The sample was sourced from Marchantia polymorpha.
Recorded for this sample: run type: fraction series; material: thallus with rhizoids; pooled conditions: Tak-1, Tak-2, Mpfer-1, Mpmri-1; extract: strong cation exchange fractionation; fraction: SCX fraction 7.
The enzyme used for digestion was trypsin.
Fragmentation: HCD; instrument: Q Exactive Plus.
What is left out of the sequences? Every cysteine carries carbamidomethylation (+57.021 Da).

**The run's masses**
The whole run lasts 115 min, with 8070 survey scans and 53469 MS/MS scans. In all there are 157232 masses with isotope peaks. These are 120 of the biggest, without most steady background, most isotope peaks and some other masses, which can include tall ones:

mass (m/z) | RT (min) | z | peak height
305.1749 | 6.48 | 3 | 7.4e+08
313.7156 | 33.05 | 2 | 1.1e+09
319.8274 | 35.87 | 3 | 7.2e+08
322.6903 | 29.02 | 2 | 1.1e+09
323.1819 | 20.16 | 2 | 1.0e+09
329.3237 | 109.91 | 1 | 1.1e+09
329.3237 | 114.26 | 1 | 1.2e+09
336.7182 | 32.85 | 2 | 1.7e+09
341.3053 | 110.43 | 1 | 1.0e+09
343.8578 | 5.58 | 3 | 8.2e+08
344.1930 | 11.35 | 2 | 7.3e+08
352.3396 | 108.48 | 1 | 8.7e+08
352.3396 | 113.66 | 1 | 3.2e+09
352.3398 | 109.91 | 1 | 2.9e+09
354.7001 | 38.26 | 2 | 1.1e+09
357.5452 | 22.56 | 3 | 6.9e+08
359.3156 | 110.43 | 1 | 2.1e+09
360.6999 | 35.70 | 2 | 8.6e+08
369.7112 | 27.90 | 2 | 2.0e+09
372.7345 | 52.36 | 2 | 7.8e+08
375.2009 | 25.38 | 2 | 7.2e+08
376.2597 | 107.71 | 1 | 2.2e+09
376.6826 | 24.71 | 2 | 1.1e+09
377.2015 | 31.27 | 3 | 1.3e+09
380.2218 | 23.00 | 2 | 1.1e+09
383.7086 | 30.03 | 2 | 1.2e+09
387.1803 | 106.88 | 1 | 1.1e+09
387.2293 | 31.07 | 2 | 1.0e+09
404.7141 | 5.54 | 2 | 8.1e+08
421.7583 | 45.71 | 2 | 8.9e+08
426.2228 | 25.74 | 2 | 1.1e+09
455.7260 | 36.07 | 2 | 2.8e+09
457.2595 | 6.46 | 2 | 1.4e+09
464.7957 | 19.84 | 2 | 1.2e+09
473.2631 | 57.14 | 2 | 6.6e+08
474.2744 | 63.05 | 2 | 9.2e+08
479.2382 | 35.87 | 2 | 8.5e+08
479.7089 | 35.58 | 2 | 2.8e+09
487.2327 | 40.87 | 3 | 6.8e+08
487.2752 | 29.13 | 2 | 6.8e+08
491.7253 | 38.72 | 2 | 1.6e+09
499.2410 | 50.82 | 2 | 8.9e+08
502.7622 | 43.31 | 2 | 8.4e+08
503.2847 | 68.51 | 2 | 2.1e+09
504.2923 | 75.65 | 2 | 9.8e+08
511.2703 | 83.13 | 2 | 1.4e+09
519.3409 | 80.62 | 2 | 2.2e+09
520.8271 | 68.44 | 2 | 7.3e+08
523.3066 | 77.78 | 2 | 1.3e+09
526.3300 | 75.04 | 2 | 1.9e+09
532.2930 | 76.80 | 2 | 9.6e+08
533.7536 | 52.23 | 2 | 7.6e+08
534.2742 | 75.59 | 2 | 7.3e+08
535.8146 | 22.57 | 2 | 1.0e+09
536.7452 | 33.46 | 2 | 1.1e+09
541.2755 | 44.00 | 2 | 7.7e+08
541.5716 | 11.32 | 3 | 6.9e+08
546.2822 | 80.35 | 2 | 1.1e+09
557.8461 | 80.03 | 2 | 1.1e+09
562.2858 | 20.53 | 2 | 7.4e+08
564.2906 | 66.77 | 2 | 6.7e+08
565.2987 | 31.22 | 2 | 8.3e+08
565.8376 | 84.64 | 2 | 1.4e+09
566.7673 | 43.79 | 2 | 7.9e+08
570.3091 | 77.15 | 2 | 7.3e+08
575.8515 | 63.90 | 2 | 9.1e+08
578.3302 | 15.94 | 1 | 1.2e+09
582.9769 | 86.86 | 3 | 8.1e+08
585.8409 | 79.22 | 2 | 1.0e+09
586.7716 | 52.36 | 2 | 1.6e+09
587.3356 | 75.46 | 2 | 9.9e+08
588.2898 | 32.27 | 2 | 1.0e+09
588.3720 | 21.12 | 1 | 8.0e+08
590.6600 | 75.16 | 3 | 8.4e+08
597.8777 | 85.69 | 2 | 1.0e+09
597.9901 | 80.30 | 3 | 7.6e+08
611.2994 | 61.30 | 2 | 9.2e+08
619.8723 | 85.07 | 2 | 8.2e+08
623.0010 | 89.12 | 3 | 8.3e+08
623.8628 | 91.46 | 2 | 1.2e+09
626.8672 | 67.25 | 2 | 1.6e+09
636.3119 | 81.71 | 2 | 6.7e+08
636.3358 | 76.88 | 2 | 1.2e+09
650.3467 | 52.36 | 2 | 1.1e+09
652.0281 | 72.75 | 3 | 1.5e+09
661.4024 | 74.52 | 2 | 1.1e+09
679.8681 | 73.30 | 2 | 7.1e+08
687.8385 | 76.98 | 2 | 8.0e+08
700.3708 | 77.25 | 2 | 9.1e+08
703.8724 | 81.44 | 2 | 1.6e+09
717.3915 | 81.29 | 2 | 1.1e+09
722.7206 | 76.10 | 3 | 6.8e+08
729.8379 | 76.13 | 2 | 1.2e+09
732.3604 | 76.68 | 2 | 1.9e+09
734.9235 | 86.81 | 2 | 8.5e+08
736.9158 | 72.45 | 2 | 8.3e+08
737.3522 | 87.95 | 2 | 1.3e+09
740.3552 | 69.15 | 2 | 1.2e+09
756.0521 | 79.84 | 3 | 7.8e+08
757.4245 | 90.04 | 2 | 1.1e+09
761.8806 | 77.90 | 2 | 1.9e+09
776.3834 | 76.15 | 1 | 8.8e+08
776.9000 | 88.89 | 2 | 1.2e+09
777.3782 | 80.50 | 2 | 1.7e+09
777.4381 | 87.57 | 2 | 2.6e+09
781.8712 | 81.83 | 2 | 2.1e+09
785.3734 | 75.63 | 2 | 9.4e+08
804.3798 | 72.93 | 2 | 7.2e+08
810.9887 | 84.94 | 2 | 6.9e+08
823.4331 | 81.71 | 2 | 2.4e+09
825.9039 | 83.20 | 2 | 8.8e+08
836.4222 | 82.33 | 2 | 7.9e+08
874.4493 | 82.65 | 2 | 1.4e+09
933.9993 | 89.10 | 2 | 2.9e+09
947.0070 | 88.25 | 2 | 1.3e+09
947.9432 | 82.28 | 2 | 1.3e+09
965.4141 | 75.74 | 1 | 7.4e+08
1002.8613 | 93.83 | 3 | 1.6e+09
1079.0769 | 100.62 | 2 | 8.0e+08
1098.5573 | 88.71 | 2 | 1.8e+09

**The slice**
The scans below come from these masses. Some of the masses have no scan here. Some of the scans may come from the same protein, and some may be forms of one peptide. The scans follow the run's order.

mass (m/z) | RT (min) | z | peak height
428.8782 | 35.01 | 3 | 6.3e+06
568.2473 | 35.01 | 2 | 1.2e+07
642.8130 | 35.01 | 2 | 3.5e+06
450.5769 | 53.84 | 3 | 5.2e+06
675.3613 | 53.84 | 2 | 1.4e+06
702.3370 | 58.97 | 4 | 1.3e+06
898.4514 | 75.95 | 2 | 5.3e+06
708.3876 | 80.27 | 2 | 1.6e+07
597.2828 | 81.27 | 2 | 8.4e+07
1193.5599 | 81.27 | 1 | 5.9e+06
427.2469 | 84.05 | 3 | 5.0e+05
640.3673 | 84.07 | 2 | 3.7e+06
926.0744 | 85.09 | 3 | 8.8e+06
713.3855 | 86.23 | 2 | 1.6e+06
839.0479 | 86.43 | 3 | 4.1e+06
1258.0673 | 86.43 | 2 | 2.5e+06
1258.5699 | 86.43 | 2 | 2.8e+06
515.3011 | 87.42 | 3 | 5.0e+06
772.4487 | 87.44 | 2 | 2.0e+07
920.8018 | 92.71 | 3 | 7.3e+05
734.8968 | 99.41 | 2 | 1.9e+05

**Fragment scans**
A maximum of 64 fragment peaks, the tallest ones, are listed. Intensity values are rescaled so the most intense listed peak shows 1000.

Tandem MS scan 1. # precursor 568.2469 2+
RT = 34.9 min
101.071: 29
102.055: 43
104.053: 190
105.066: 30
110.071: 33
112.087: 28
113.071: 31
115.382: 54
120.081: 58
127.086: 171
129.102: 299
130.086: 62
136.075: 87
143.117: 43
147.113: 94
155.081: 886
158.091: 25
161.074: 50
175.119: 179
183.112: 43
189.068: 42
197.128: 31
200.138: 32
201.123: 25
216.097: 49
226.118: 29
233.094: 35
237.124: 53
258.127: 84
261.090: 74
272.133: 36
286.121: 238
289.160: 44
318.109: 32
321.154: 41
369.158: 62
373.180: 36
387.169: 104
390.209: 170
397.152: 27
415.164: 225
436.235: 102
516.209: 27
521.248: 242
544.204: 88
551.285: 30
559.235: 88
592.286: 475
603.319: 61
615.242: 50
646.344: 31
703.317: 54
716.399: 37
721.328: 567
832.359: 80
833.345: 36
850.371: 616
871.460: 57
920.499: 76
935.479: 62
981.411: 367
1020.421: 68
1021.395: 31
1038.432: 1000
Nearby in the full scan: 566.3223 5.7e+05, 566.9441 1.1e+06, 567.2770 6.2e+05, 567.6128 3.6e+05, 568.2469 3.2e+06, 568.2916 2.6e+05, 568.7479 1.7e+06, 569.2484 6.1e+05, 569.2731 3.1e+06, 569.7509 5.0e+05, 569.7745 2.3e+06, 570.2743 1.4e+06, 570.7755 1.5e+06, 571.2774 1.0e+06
Leading candidate: PGMEEAMTNR (firm, 99%)
From: Lipocalin/cytosolic fatty-acid binding domain-containing protein (AXG93_2294s1110, A0A176WHH1)
Assigned peaks:
| m/z | ion |
|---|---|
| 102.06 | imm. E |
| 104.05 | imm. M |
| 112.09 | imm. R-NH3 |
| 127.09 | a2 |
| 155.08 | b2 |
| 158.09 | y1-NH3 |
| 161.07 | internal GM-CO |
| 175.12 | y1 |
| 189.07 | internal GM |
| 216.10 | internal TN |
| 233.09 | internal MT |
| 258.13 | a3 |
| 261.09 | internal ME |
| 272.13 | y2-NH3 |
| 286.12 | b3 |
| 289.16 | y2 |
| 318.11 | internal GME |
| 373.18 | y3-NH3 |
| 387.17 | a4 |
| 390.21 | y3 |
| 397.15 | b4-H2O |
| 415.16 | b4 |
| 516.21 | a5 |
| 521.25 | y4 |
| 544.20 | b5 |
| 559.24 | prec-H2O^2 |
| 592.29 | y5 |
| 615.24 | b6 |
| 703.32 | y6-H2O |
| 721.33 | y6 |
| 832.36 | y7-H2O |
| 833.35 | y7-NH3 |
| 850.37 | y7 |
| 981.41 | y8 |
| 1020.42 | y9-H2O |
| 1038.43 | y9 |

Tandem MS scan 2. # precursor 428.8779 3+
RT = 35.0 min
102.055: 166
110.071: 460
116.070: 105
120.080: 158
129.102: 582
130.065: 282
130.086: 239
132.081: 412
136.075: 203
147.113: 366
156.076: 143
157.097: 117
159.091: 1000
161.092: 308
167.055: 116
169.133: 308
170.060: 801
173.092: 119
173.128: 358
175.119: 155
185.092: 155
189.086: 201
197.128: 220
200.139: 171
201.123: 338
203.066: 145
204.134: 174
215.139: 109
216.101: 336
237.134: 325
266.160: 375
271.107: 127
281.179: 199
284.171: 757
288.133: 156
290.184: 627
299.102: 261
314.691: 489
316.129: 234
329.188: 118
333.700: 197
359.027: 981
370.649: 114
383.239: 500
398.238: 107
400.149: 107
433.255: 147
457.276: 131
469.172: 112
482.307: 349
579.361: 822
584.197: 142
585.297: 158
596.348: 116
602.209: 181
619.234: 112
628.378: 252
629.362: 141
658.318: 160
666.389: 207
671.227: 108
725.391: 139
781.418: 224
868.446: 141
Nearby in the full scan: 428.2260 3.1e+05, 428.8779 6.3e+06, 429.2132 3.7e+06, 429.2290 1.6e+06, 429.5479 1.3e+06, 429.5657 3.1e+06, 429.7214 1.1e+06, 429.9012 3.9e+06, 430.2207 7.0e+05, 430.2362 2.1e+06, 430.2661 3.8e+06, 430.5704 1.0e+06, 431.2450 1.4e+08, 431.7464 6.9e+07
Leading candidate: WETSDSPVVHK (firm, 99%)
From: Tim44-like domain-containing protein (AXG93_4605s1260, A0A176WM79)
Assigned peaks:
| m/z | ion |
|---|---|
| 102.06 | imm. E |
| 110.07 | imm. H |
| 129.10 | y1-H2O |
| 130.09 | y1-NH3 |
| 147.11 | y1 |
| 159.09 | imm. W |
| 266.16 | y2-H2O |
| 284.17 | y2 |
| 288.13 | a2 |
| 290.18 | y5^2 |
| 316.13 | b2 |
| 333.70 | y6^2 |
| 383.24 | y3 |
| 433.26 | internal PVVH |
| 482.31 | y4 |
| 579.36 | y5 |
| 619.23 | b5 |
| 666.39 | y6 |
| 781.42 | y7 |
| 868.45 | y8 |

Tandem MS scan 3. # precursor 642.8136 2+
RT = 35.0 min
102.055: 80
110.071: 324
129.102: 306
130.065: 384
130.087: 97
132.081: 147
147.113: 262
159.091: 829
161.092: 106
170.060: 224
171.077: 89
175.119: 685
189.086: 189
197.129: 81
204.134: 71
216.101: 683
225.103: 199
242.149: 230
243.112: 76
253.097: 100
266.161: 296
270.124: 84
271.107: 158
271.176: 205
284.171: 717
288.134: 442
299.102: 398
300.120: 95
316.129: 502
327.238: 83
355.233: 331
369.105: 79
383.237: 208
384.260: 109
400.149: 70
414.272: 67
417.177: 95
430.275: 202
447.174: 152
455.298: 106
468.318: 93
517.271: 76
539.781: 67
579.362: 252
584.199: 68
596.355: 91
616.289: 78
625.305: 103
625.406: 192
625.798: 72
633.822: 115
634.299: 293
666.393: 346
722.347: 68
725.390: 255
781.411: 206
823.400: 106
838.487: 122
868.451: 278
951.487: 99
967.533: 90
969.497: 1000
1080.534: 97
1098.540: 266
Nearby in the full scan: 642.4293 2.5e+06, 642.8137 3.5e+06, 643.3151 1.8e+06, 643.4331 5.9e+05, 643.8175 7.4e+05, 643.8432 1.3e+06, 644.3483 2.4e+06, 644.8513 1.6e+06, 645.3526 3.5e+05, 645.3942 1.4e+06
Same neutral mass as scan 2, in a different charge state and at about the same time. Shared peaks include that scan's b2, y1, y2, y3, y5, y6 and y8.
Leading candidate: WETSDSPVVHK (firm, 99%)
From: Tim44-like domain-containing protein (AXG93_4605s1260, A0A176WM79)
Assigned peaks:
| m/z | ion |
|---|---|
| 102.06 | imm. E |
| 110.07 | imm. H |
| 129.10 | y1-H2O |
| 130.09 | y1-NH3 |
| 147.11 | y1 |
| 159.09 | imm. W |
| 161.09 | internal TS-CO |
| 171.08 | internal TS-H2O |
| 189.09 | internal TS |
| 197.13 | internal PV |
| 266.16 | y2-H2O |
| 284.17 | y2 |
| 288.13 | a2 |
| 300.12 | internal DSP |
| 316.13 | b2 |
| 383.24 | y3 |
| 417.18 | b3 |
| 579.36 | y5 |
| 634.30 | prec-NH3^2 |
| 666.39 | y6 |
| 868.45 | y8 |
| 951.49 | y9-H2O |
| 969.50 | y9 |
| 1080.53 | y10-H2O |
| 1098.54 | y10 |

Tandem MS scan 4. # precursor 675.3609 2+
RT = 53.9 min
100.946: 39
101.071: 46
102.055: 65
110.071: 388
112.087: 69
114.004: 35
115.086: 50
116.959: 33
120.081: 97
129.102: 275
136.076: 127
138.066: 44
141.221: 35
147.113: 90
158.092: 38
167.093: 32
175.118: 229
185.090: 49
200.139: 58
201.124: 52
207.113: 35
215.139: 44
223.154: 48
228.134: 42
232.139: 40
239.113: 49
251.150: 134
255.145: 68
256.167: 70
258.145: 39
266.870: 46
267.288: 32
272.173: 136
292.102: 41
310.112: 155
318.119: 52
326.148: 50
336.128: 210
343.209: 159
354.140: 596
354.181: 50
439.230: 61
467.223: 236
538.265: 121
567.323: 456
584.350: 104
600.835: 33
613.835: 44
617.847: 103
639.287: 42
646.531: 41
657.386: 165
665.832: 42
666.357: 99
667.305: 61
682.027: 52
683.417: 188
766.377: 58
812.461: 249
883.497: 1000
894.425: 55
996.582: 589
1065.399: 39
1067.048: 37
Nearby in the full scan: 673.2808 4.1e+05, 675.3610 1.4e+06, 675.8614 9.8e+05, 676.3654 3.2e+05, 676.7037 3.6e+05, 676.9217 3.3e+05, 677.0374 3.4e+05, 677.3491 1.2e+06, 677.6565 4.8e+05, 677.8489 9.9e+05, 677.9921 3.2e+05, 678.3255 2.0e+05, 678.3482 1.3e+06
Leading candidate: DTHLAEVQIAPR (firm, 99%)
From: WD repeat-containing protein 75 second beta-propeller domain-containing protein (AXG93_3678s1020, A0A176W9P8)
Assigned peaks:
| m/z | ion |
|---|---|
| 101.07 | imm. Q |
| 102.06 | imm. E |
| 110.07 | imm. H |
| 112.09 | imm. R-NH3 |
| 158.09 | y1-NH3 |
| 175.12 | y1 |
| 200.14 | internal VQ-CO |
| 223.15 | internal HL-CO |
| 228.13 | internal VQ |
| 239.11 | internal TH |
| 251.15 | internal HL |
| 255.15 | y2-NH3 |
| 272.17 | y2 |
| 326.15 | a3 |
| 336.13 | b3-H2O |
| 343.21 | y3 |
| 354.14 | b3 |
| 439.23 | a4 |
| 467.22 | b4 |
| 538.27 | b5 |
| 567.32 | y10^2 |
| 584.35 | y5 |
| 617.85 | y11^2 |
| 666.36 | prec-H2O^2 |
| 667.31 | b6 |
| 683.42 | y6 |
| 766.38 | b7 |
| 812.46 | y7 |
| 883.50 | y8 |
| 894.43 | b8 |
| 996.58 | y9 |

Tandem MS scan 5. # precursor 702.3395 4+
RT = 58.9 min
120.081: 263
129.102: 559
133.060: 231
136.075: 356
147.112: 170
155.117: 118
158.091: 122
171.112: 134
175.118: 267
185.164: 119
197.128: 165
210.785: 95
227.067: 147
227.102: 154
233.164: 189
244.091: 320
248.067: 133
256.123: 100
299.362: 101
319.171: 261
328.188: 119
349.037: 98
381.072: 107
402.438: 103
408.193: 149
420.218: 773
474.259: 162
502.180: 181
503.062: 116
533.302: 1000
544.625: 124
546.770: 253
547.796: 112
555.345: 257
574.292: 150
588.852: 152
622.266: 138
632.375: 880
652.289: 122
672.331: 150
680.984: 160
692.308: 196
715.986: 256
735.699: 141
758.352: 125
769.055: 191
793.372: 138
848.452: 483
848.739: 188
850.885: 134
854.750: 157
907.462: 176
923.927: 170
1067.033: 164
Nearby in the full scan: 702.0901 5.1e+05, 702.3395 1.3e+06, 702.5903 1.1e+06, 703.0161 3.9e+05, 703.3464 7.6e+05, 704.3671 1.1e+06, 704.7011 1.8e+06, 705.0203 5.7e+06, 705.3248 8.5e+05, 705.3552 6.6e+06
Leading candidate: DQEEVKESDDGRKPESCLAVLTGSR picked at isotope +1 (good, 90%)
From: WD repeat-containing protein 75 second beta-propeller domain-containing protein (AXG93_3678s1020, A0A176W9P8)
Assigned peaks:
| m/z | ion |
|---|---|
| 158.09 | y1-NH3 |
| 175.12 | y1 |
| 227.07 | b2-NH3 |
| 244.09 | b2 |
| 319.17 | y3 |
| 420.22 | y4 |
| 502.18 | b4 |
| 533.30 | y5 |
| 632.38 | y6 |
| 735.70 | y20^3 |
| 758.35 | b20^3 |
| 848.74 | b23^3 |
| 854.75 | y23^3 |

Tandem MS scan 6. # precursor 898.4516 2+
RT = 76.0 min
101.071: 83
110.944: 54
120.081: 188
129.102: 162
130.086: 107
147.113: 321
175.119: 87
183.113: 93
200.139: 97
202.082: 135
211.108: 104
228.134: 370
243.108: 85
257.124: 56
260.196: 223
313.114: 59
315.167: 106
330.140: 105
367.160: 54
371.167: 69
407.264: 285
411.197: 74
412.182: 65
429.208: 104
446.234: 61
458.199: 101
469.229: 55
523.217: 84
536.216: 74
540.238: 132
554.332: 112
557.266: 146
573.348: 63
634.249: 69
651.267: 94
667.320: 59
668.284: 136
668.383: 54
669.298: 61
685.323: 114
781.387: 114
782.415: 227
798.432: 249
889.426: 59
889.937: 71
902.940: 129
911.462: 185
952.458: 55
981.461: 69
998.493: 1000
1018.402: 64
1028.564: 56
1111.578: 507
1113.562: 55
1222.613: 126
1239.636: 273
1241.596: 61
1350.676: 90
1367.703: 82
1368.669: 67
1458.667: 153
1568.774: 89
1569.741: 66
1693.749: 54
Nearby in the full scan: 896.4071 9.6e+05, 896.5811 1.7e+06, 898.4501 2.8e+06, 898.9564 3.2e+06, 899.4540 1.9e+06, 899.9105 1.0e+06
Leading candidate: LNSNQQISENNFFIK (firm, 99%)
From: Translocon at the inner envelope membrane of chloroplasts 214 (ORF464, A0A2Z6DT97)
Assigned peaks:
| m/z | ion |
|---|---|
| 101.07 | imm. Q |
| 120.08 | imm. F |
| 129.10 | y1-H2O |
| 130.09 | y1-NH3 |
| 147.11 | y1 |
| 200.14 | a2 |
| 202.08 | internal NS |
| 211.11 | b2-NH3 |
| 228.13 | b2 |
| 243.11 | internal NQ |
| 257.12 | internal QQ |
| 260.20 | y2 |
| 315.17 | b3 |
| 330.14 | internal SNQ |
| 371.17 | internal NQQ |
| 407.26 | y3 |
| 411.20 | b4-H2O |
| 412.18 | b4-NH3 |
| 429.21 | b4 |
| 458.20 | internal SNQQ |
| 540.24 | b5-NH3 |
| 554.33 | y4 |
| 557.27 | b5 |
| 667.32 | b6-H2O |
| 668.38 | y5 |
| 685.32 | b6 |
| 781.39 | b7-NH3 |
| 782.42 | y6 |
| 889.94 | prec-NH3^2 |
| 911.46 | y7 |
| 981.46 | y8-NH3 |
| 998.49 | y8 |
| 1111.58 | y9 |
| 1222.61 | y10-NH3 |
| 1239.64 | y10 |
| 1350.68 | y11-NH3 |
| 1367.70 | y11 |
| 1568.77 | y13 |

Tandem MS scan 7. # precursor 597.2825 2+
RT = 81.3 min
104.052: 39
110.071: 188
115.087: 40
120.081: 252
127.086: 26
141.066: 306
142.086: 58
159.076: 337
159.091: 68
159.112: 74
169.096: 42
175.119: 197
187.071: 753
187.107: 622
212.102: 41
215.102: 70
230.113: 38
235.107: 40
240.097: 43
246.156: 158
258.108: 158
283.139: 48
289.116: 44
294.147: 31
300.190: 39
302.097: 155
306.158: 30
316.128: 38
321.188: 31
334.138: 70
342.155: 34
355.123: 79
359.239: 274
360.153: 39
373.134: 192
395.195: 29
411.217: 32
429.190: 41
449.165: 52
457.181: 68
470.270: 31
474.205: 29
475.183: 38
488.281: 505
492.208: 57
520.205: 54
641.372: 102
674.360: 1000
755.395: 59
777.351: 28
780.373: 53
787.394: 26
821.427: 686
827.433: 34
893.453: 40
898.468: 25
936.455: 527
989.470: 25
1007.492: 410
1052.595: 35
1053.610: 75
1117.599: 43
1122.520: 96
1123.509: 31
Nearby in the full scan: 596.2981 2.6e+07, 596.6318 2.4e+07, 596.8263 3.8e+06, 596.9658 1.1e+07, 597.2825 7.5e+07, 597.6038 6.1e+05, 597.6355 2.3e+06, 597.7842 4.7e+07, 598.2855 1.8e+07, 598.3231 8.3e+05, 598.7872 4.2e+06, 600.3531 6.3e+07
Leading candidate: ADADFWELAR (firm, 99%)
From: Phthiocerol/phthiodiolone dimycocerosyl transferase C-terminal domain-containing protein (AXG93_1080s1000, A0A176W3S9)
Assigned peaks:
| m/z | ion |
|---|---|
| 120.08 | imm. F |
| 159.08 | a2 |
| 159.09 | imm. W |
| 175.12 | y1 |
| 187.07 | b2 |
| 230.11 | a3 |
| 240.10 | b3-H2O |
| 246.16 | y2 |
| 258.11 | b3 |
| 302.10 | internal DAD |
| 316.13 | internal WE |
| 334.14 | internal ADF |
| 355.12 | b4-H2O |
| 359.24 | y3 |
| 373.13 | b4 |
| 411.22 | y6^2 |
| 449.17 | internal DADF |
| 470.27 | y4-H2O |
| 488.28 | y4 |
| 492.21 | a5 |
| 520.21 | b5 |
| 674.36 | y5 |
| 821.43 | y6 |
| 936.46 | y7 |
| 1007.49 | y8 |
| 1122.52 | y9 |

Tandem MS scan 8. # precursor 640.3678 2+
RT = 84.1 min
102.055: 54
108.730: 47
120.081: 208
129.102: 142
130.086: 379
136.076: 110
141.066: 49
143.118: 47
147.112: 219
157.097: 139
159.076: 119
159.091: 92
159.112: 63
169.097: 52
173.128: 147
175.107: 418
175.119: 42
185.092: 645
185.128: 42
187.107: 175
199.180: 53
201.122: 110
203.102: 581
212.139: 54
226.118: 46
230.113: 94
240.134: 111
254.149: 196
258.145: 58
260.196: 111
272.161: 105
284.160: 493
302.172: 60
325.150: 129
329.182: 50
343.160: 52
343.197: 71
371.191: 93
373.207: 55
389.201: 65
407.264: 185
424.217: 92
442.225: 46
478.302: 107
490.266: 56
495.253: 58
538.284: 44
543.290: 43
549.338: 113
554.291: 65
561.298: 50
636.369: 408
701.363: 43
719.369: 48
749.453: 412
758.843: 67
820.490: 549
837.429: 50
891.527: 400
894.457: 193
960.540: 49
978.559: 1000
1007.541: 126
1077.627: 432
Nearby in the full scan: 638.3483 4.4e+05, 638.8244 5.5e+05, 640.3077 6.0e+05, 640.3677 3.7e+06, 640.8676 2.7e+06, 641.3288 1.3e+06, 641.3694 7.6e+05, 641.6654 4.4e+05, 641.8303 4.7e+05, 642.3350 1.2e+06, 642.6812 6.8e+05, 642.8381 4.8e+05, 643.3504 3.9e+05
Leading candidate: TTVSAALSAAFLK (firm, 99%)
From: Phthiocerol/phthiodiolone dimycocerosyl transferase C-terminal domain-containing protein (AXG93_1080s1000, A0A176W3S9)
Assigned peaks:
| m/z | ion |
|---|---|
| 120.08 | imm. F |
| 129.10 | y1-H2O |
| 130.09 | y1-NH3 |
| 141.07 | internal SA-H2O |
| 147.11 | y1 |
| 159.08 | internal SA |
| 159.11 | internal VS-CO |
| 169.10 | internal VS-H2O |
| 173.13 | internal TV-CO |
| 175.11 | a2 |
| 185.09 | b2-H2O |
| 185.13 | internal AL |
| 187.11 | internal VS |
| 201.12 | internal TV |
| 203.10 | b2 |
| 230.11 | internal SAA |
| 240.13 | internal VSA-H2O |
| 254.15 | internal ALS-H2O |
| 258.15 | internal VSA |
| 260.20 | y2 |
| 272.16 | internal ALS |
| 284.16 | b3-H2O |
| 302.17 | b3 |
| 329.18 | internal VSAA |
| 343.20 | internal SAAL |
| 371.19 | b4-H2O |
| 389.20 | b4 |
| 407.26 | y3 |
| 442.23 | b5-H2O |
| 478.30 | y4 |
| 549.34 | y5 |
| 636.37 | y6 |
| 749.45 | y7 |
| 820.49 | y8 |
| 891.53 | y9 |
| 960.54 | y10-H2O |
| 978.56 | y10 |
| 1077.63 | y11 |

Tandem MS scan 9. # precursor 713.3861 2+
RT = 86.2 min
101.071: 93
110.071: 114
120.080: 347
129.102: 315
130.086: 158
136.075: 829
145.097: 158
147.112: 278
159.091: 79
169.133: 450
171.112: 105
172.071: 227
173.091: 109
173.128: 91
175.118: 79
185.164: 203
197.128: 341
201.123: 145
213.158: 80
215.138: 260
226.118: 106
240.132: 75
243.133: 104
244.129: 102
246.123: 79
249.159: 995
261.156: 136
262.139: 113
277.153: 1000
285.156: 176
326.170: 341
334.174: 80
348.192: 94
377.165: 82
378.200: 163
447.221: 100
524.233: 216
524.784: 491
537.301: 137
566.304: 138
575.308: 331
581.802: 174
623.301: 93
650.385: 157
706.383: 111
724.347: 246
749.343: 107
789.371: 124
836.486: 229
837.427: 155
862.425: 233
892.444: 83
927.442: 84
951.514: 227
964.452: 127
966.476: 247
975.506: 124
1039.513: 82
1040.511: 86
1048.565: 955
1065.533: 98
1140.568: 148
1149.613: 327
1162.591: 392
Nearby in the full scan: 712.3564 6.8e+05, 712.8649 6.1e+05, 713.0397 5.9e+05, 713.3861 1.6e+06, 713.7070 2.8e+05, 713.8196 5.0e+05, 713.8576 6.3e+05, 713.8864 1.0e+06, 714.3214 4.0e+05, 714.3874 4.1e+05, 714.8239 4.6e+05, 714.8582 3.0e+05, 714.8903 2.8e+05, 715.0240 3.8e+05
Leading candidate: YLTPDSVINYIK (firm, 99%)
From: Nicotinamide/nicotinic acid mononucleotide adenylyltransferase 3 (Mp_4g10240, A0AAF6B8E0)
Assigned peaks:
| m/z | ion |
|---|---|
| 129.10 | y1-H2O |
| 130.09 | y1-NH3 |
| 136.08 | imm. Y |
| 147.11 | y1 |
| 185.16 | internal VI-CO |
| 197.13 | internal LT-H2O |
| 213.16 | internal VI |
| 215.14 | internal LT |
| 249.16 | a2 |
| 277.15 | b2 |
| 378.20 | b3 |
| 524.78 | y9^2 |
| 537.30 | y4 |
| 566.30 | y10-H2O^2 |
| 575.31 | y10^2 |
| 650.39 | y5 |
| 836.49 | y7 |
| 951.51 | y8 |
| 1048.57 | y9 |
| 1149.61 | y10 |

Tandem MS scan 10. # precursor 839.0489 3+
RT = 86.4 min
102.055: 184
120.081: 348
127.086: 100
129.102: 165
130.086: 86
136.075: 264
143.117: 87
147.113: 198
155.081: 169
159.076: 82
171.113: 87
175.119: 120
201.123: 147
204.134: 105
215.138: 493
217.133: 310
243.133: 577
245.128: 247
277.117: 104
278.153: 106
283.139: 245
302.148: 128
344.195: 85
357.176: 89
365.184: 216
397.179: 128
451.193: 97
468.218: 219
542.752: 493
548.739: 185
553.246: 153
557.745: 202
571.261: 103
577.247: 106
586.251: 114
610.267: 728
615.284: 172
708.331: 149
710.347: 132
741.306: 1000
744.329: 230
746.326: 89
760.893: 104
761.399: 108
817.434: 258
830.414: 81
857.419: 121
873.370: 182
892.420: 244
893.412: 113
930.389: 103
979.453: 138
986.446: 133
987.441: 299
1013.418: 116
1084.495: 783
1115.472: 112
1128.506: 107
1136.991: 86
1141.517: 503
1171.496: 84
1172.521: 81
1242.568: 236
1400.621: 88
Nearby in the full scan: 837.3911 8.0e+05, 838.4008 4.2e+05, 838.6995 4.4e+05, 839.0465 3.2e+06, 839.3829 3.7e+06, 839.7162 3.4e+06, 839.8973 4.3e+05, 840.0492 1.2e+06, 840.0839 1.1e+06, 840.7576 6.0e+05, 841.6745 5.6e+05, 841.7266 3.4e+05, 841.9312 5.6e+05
Leading candidate: LEPGQNAFEEGTTGPFVMGGMSMK (firm, 99%)
From: Lipocalin/cytosolic fatty-acid binding domain-containing protein (AXG93_2294s1110, A0A176WHH1)
Assigned peaks:
| m/z | ion |
|---|---|
| 102.06 | imm. E |
| 120.08 | imm. F |
| 127.09 | internal PG-CO |
| 129.10 | y1-H2O |
| 130.09 | y1-NH3 |
| 147.11 | y1 |
| 155.08 | internal PG |
| 159.08 | internal GT |
| 215.14 | a2 |
| 217.13 | internal PF-CO |
| 243.13 | b2 |
| 245.13 | internal PF |
| 277.12 | internal FE |
| 278.15 | y2 |
| 283.14 | internal PGQ |
| 302.15 | internal GPF |
| 344.20 | internal PFV |
| 357.18 | internal TTGP |
| 365.18 | y3 |
| 397.18 | internal PGQN |
| 468.22 | internal PGQNA |
| 542.75 | y10^2 |
| 553.25 | y5 |
| 571.26 | y11^2 |
| 610.27 | y6 |
| 615.28 | internal PGQNAF |
| 710.35 | b7 |
| 741.31 | y7 |
| 857.42 | b8 |
| 986.45 | b9 |
| 987.44 | y9 |
| 1084.50 | y10 |
| 1136.99 | y22^2 |
| 1141.52 | y11 |
| 1172.52 | b11 |
| 1242.57 | y12 |
| 1400.62 | y14 |

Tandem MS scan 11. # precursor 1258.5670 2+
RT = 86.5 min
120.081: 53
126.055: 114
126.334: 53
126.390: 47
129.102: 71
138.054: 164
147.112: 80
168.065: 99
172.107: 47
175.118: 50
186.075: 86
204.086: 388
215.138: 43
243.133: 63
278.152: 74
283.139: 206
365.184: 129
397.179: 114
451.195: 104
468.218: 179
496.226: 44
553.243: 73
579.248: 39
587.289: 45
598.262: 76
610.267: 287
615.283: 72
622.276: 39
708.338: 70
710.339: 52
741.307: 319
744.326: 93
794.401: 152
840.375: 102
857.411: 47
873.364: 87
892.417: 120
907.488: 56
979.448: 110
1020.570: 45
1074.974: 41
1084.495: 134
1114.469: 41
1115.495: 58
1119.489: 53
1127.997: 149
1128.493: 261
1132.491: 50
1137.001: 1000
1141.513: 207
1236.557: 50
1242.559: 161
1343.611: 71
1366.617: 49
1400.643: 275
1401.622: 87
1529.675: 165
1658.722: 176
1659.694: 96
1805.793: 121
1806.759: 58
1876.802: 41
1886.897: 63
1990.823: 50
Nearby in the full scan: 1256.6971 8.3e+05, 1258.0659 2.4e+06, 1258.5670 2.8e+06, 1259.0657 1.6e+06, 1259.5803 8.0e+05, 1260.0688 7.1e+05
Leading candidate: LEPGQNAFEEGTTGPFVMGGMSMK picked at isotope +1 (firm, 99%)
From: Lipocalin/cytosolic fatty-acid binding domain-containing protein (AXG93_2294s1110, A0A176WHH1)
Assigned peaks:
| m/z | ion |
|---|---|
| 120.08 | imm. F |
| 129.10 | y1-H2O |
| 147.11 | y1 |
| 215.14 | a2 |
| 243.13 | b2 |
| 278.15 | y2 |
| 283.14 | internal PGQ |
| 365.18 | y3 |
| 397.18 | internal PGQN |
| 468.22 | internal PGQNA |
| 496.23 | y4 |
| 553.24 | y5 |
| 610.27 | y6 |
| 615.28 | internal PGQNAF |
| 622.28 | b6-NH3 |
| 710.34 | b7 |
| 741.31 | y7 |
| 840.38 | y8 |
| 857.41 | b8 |
| 1084.50 | y10 |
| 1115.50 | b10 |
| 1128.00 | y22-H2O^2 |
| 1128.49 | y22-NH3^2 |
| 1137.00 | y22^2 |
| 1141.51 | y11 |
| 1242.56 | y12 |
| 1343.61 | y13 |
| 1400.64 | y14 |
| 1529.68 | y15 |
| 1658.72 | y16 |
| 1805.79 | y17 |
| 1876.80 | y18 |

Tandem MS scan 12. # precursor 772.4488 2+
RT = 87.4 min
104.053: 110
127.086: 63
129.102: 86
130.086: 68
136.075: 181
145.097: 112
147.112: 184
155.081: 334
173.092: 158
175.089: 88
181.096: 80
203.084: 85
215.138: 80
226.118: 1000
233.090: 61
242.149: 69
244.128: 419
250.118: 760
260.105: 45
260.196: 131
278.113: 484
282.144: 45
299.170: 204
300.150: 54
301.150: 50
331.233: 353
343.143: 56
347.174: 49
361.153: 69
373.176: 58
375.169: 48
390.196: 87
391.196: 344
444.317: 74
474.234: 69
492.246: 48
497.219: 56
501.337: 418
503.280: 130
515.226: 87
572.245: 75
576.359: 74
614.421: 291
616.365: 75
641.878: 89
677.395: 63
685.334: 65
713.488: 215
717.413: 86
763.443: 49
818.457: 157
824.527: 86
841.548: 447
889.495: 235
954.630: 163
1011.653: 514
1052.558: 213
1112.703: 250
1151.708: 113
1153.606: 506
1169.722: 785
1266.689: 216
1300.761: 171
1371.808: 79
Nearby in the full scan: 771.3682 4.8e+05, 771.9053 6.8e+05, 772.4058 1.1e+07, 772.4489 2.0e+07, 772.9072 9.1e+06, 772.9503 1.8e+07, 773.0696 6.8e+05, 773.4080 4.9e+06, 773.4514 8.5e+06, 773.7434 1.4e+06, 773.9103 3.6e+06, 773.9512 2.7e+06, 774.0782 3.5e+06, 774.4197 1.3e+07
Leading candidate: ATAMGTGIQVIGIALK (firm, 99%)
From: Phthiocerol/phthiodiolone dimycocerosyl transferase C-terminal domain-containing protein (AXG93_1080s1000, A0A176W3S9)
Assigned peaks:
| m/z | ion |
|---|---|
| 104.05 | imm. M |
| 129.10 | y1-H2O |
| 130.09 | y1-NH3 |
| 145.10 | a2 |
| 147.11 | y1 |
| 155.08 | b2-H2O |
| 173.09 | b2 |
| 175.09 | internal AM-CO |
| 203.08 | internal AM |
| 226.12 | b3-H2O |
| 242.15 | internal IQ |
| 244.13 | b3 |
| 260.11 | internal AMG |
| 260.20 | y2 |
| 299.17 | internal GIQ |
| 331.23 | y3 |
| 347.17 | a4 |
| 361.15 | internal TAMG |
| 375.17 | b4 |
| 444.32 | y4 |
| 501.34 | y5 |
| 515.23 | b6-H2O |
| 572.25 | b7-H2O |
| 576.36 | y12-H2O^2 |
| 614.42 | y6 |
| 641.88 | y13-H2O^2 |
| 677.40 | y14-H2O^2 |
| 685.33 | b8-H2O |
| 713.49 | y7 |
| 763.44 | prec-H2O^2 |
| 824.53 | y8-NH3 |
| 841.55 | y8 |
| 954.63 | y9 |
| 1011.65 | y10 |
| 1112.70 | y11 |
| 1151.71 | y12-H2O |
| 1169.72 | y12 |
| 1266.69 | b14-H2O |
| 1300.76 | y13 |
| 1371.81 | y14 |
Likely co-fragmented peptide: NYITYATTLLQDK [z=2] - b2 278.11, y3 390.20, b3 391.20, b4 492.25, y4 503.28, y5 616.37, y6 717.41, y7 818.46, y8 889.50, y9 1052.56, y10 1153.61

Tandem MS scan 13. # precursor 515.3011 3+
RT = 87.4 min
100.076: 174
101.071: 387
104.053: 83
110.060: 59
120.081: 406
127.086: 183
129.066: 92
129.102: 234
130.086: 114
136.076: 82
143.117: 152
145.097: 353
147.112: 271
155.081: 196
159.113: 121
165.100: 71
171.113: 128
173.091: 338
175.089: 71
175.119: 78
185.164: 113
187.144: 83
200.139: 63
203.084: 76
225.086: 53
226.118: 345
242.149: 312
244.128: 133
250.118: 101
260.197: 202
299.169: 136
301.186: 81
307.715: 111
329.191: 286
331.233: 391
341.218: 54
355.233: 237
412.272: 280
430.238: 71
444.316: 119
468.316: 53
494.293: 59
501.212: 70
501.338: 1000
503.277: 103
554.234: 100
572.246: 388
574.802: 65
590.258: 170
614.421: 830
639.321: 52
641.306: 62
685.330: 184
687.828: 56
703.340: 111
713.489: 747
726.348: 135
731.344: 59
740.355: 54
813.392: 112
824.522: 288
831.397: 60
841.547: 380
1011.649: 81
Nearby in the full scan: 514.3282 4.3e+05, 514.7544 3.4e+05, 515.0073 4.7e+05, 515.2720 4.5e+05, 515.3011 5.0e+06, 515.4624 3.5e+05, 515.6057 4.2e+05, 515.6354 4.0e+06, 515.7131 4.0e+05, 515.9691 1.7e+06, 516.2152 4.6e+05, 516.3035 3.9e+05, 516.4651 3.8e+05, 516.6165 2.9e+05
Same neutral mass as scan 12, in a different charge state and at about the same time. Recurring here: that scan's y2, y3, y4, y5, y6, y7, y8 and y10.
Leading candidate: ATAMGTGIQVIGIALK (firm, 99%)
From: Phthiocerol/phthiodiolone dimycocerosyl transferase C-terminal domain-containing protein (AXG93_1080s1000, A0A176W3S9)
Assigned peaks:
| m/z | ion |
|---|---|
| 101.07 | imm. Q |
| 104.05 | imm. M |
| 129.10 | y1-H2O |
| 130.09 | y1-NH3 |
| 143.12 | internal GI-CO |
| 145.10 | a2 |
| 147.11 | y1 |
| 155.08 | b2-H2O |
| 171.11 | internal GI |
| 173.09 | b2 |
| 175.09 | internal AM-CO |
| 203.08 | internal AM |
| 226.12 | b3-H2O |
| 242.15 | internal IQ |
| 244.13 | b3 |
| 260.20 | y2 |
| 299.17 | internal GIQ |
| 307.72 | y6^2 |
| 331.23 | y3 |
| 341.22 | internal IQV |
| 355.23 | internal IGIA |
| 444.32 | y4 |
| 501.34 | y5 |
| 572.25 | b7-H2O |
| 590.26 | b7 |
| 614.42 | y6 |
| 685.33 | b8-H2O |
| 703.34 | b8 |
| 713.49 | y7 |
| 813.39 | b9-H2O |
| 824.52 | y8-NH3 |
| 831.40 | b9 |
| 841.55 | y8 |
| 1011.65 | y10 |

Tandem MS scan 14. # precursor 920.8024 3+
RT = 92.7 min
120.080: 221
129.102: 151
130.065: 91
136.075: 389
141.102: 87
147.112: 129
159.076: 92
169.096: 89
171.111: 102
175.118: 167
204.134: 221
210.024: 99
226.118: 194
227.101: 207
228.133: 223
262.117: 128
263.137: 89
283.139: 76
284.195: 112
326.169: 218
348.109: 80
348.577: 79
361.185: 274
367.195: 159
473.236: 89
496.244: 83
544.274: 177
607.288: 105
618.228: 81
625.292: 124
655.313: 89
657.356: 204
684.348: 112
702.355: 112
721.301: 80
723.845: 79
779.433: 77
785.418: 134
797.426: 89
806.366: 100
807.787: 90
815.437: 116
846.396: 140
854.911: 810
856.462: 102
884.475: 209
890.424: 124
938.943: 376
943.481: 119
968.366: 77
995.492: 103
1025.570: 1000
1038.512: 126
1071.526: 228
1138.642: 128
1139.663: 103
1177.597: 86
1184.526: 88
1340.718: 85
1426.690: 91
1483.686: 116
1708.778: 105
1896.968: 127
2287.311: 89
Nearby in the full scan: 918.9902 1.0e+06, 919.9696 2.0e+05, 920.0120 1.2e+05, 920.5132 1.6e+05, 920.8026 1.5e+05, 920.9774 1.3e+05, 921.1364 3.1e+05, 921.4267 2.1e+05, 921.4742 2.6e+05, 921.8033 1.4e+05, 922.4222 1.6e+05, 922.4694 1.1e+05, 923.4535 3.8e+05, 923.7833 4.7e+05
Leading candidate: VQPEVFALPAPQGPEEGASAFSALYGK (firm, 99%)
From: WD repeat-containing protein 75 second beta-propeller domain-containing protein (AXG93_3678s1020, A0A176W9P8)
Assigned peaks:
| m/z | ion |
|---|---|
| 120.08 | imm. F |
| 129.10 | y1-H2O |
| 136.08 | imm. Y |
| 147.11 | y1 |
| 204.13 | y2 |
| 228.13 | b2 |
| 283.14 | internal PQG |
| 326.17 | internal PEV |
| 367.20 | y3 |
| 473.24 | internal PEVF |
| 544.27 | internal PEVFA |
| 657.36 | internal PEVFAL |
| 785.42 | y7 |
| 806.37 | y16^2 |
| 846.40 | y17-NH3^2 |
| 854.91 | y17^2 |
| 856.46 | y8 |
| 884.48 | b8 |
| 890.42 | y18^2 |
| 938.94 | y19^2 |
| 943.48 | y9 |
| 995.49 | y20^2 |
| 1071.53 | y11 |
| 1426.69 | y14 |
| 1483.69 | y15 |
| 1708.78 | y17 |

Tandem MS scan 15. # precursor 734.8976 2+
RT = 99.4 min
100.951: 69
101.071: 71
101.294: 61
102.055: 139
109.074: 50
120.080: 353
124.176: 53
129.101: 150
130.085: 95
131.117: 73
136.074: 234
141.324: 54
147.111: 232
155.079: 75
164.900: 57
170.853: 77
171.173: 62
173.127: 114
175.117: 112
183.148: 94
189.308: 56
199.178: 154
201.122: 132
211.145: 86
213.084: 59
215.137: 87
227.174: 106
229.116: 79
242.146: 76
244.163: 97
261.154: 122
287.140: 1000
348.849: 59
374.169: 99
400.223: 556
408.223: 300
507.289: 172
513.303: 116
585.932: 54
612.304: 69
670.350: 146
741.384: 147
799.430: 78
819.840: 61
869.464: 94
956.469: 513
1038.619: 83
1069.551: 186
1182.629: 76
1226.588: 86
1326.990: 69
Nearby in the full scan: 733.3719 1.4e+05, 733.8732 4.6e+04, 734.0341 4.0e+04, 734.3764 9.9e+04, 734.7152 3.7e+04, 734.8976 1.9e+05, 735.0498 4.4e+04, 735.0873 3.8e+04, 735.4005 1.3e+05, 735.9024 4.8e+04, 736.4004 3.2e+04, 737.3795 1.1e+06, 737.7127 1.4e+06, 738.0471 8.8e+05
Leading candidate: [Acetyl]-MILISQAYVFNK (firm, 99%)
From: Translocon at the inner envelope membrane of chloroplasts 214 (ORF464, A0A2Z6DT97)
Assigned peaks:
| m/z | ion |
|---|---|
| 101.07 | imm. Q |
| 120.08 | imm. F |
| 129.10 | y1-H2O |
| 130.09 | y1-NH3 |
| 136.07 | imm. Y |
| 147.11 | y1 |
| 173.13 | internal IS-CO |
| 199.18 | internal IL-CO |
| 201.12 | internal IS |
| 227.17 | internal IL |
| 261.15 | y2 |
| 287.14 | b2 |
| 400.22 | b3 |
| 408.22 | y3 |
| 507.29 | y4 |
| 513.30 | b4 |
| 670.35 | y5 |
| 741.38 | y6 |
| 799.43 | b7 |
| 869.46 | y7 |
| 956.47 | y8 |
| 1069.55 | y9 |
| 1182.63 | y10 |

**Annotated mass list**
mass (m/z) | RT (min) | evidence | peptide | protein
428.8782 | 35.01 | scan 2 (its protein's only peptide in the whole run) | WETSDSPVVHK | Tim44-like domain-containing protein (A0A176WM79) (rests on one peptide)
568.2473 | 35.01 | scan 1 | PGMEEAMTNR | Lipocalin/cytosolic fatty-acid binding domain-containing protein (A0A176WHH1)
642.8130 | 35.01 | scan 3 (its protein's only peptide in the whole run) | WETSDSPVVHK | Tim44-like domain-containing protein (A0A176WM79) (rests on one peptide)
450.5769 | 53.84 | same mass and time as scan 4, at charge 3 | DTHLAEVQIAPR | WD repeat-containing protein 75 second beta-propeller domain-containing protein (A0A176W9P8)
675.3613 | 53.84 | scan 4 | DTHLAEVQIAPR | WD repeat-containing protein 75 second beta-propeller domain-containing protein (A0A176W9P8)
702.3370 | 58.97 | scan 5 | DQEEVKESDDGRKPESCLAVLTGSR picked at isotope +1 | WD repeat-containing protein 75 second beta-propeller domain-containing protein (A0A176W9P8)
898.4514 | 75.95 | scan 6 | LNSNQQISENNFFIK | ORF464
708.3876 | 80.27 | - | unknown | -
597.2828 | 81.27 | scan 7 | ADADFWELAR | Phthiocerol/phthiodiolone dimycocerosyl transferase C-terminal domain-containing protein (A0A176W3S9)
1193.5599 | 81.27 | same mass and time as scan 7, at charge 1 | ADADFWELAR | Phthiocerol/phthiodiolone dimycocerosyl transferase C-terminal domain-containing protein (A0A176W3S9)
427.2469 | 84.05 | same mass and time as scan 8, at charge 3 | TTVSAALSAAFLK | Phthiocerol/phthiodiolone dimycocerosyl transferase C-terminal domain-containing protein (A0A176W3S9)
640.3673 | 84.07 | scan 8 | TTVSAALSAAFLK | Phthiocerol/phthiodiolone dimycocerosyl transferase C-terminal domain-containing protein (A0A176W3S9)
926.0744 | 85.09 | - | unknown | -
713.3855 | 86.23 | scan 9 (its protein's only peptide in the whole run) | YLTPDSVINYIK | Nicotinamide/nicotinic acid mononucleotide adenylyltransferase 3 (A0AAF6B8E0) (rests on one peptide)
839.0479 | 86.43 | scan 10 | LEPGQNAFEEGTTGPFVMGGMSMK | Lipocalin/cytosolic fatty-acid binding domain-containing protein (A0A176WHH1)
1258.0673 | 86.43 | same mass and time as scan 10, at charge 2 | LEPGQNAFEEGTTGPFVMGGMSMK | Lipocalin/cytosolic fatty-acid binding domain-containing protein (A0A176WHH1)
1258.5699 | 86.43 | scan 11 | LEPGQNAFEEGTTGPFVMGGMSMK picked at isotope +1 | Lipocalin/cytosolic fatty-acid binding domain-containing protein (A0A176WHH1)
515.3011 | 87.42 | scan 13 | ATAMGTGIQVIGIALK | Phthiocerol/phthiodiolone dimycocerosyl transferase C-terminal domain-containing protein (A0A176W3S9)
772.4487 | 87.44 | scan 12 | ATAMGTGIQVIGIALK | Phthiocerol/phthiodiolone dimycocerosyl transferase C-terminal domain-containing protein (A0A176W3S9)
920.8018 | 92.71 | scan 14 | VQPEVFALPAPQGPEEGASAFSALYGK | WD repeat-containing protein 75 second beta-propeller domain-containing protein (A0A176W9P8)
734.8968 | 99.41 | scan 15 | [Acetyl]-MILISQAYVFNK | ORF464

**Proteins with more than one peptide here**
- Scans 1, 10 and 11: 2 peptides of Lipocalin/cytosolic fatty-acid binding domain-containing protein (AXG93_2294s1110, A0A176WHH1). These scans cover residues 281-304 and 486-495 of its 527 residues.
- Scans 4, 5 and 14: 3 peptides of WD repeat-containing protein 75 second beta-propeller domain-containing protein (AXG93_3678s1020, A0A176W9P8). These scans cover residues 421-432, 720-744 and 756-782 of its 855 residues.
- Scans 6 and 15: 2 peptides of Translocon at the inner envelope membrane of chloroplasts 214 (ORF464, A0A2Z6DT97). These scans cover residues 1-12 and 105-119 of its 464 residues.
- Scans 7, 8, 12 and 13: 3 peptides of Phthiocerol/phthiodiolone dimycocerosyl transferase C-terminal domain-containing protein (AXG93_1080s1000, A0A176W3S9). These scans cover residues 18-33, 271-283 and 334-343 of its 469 residues.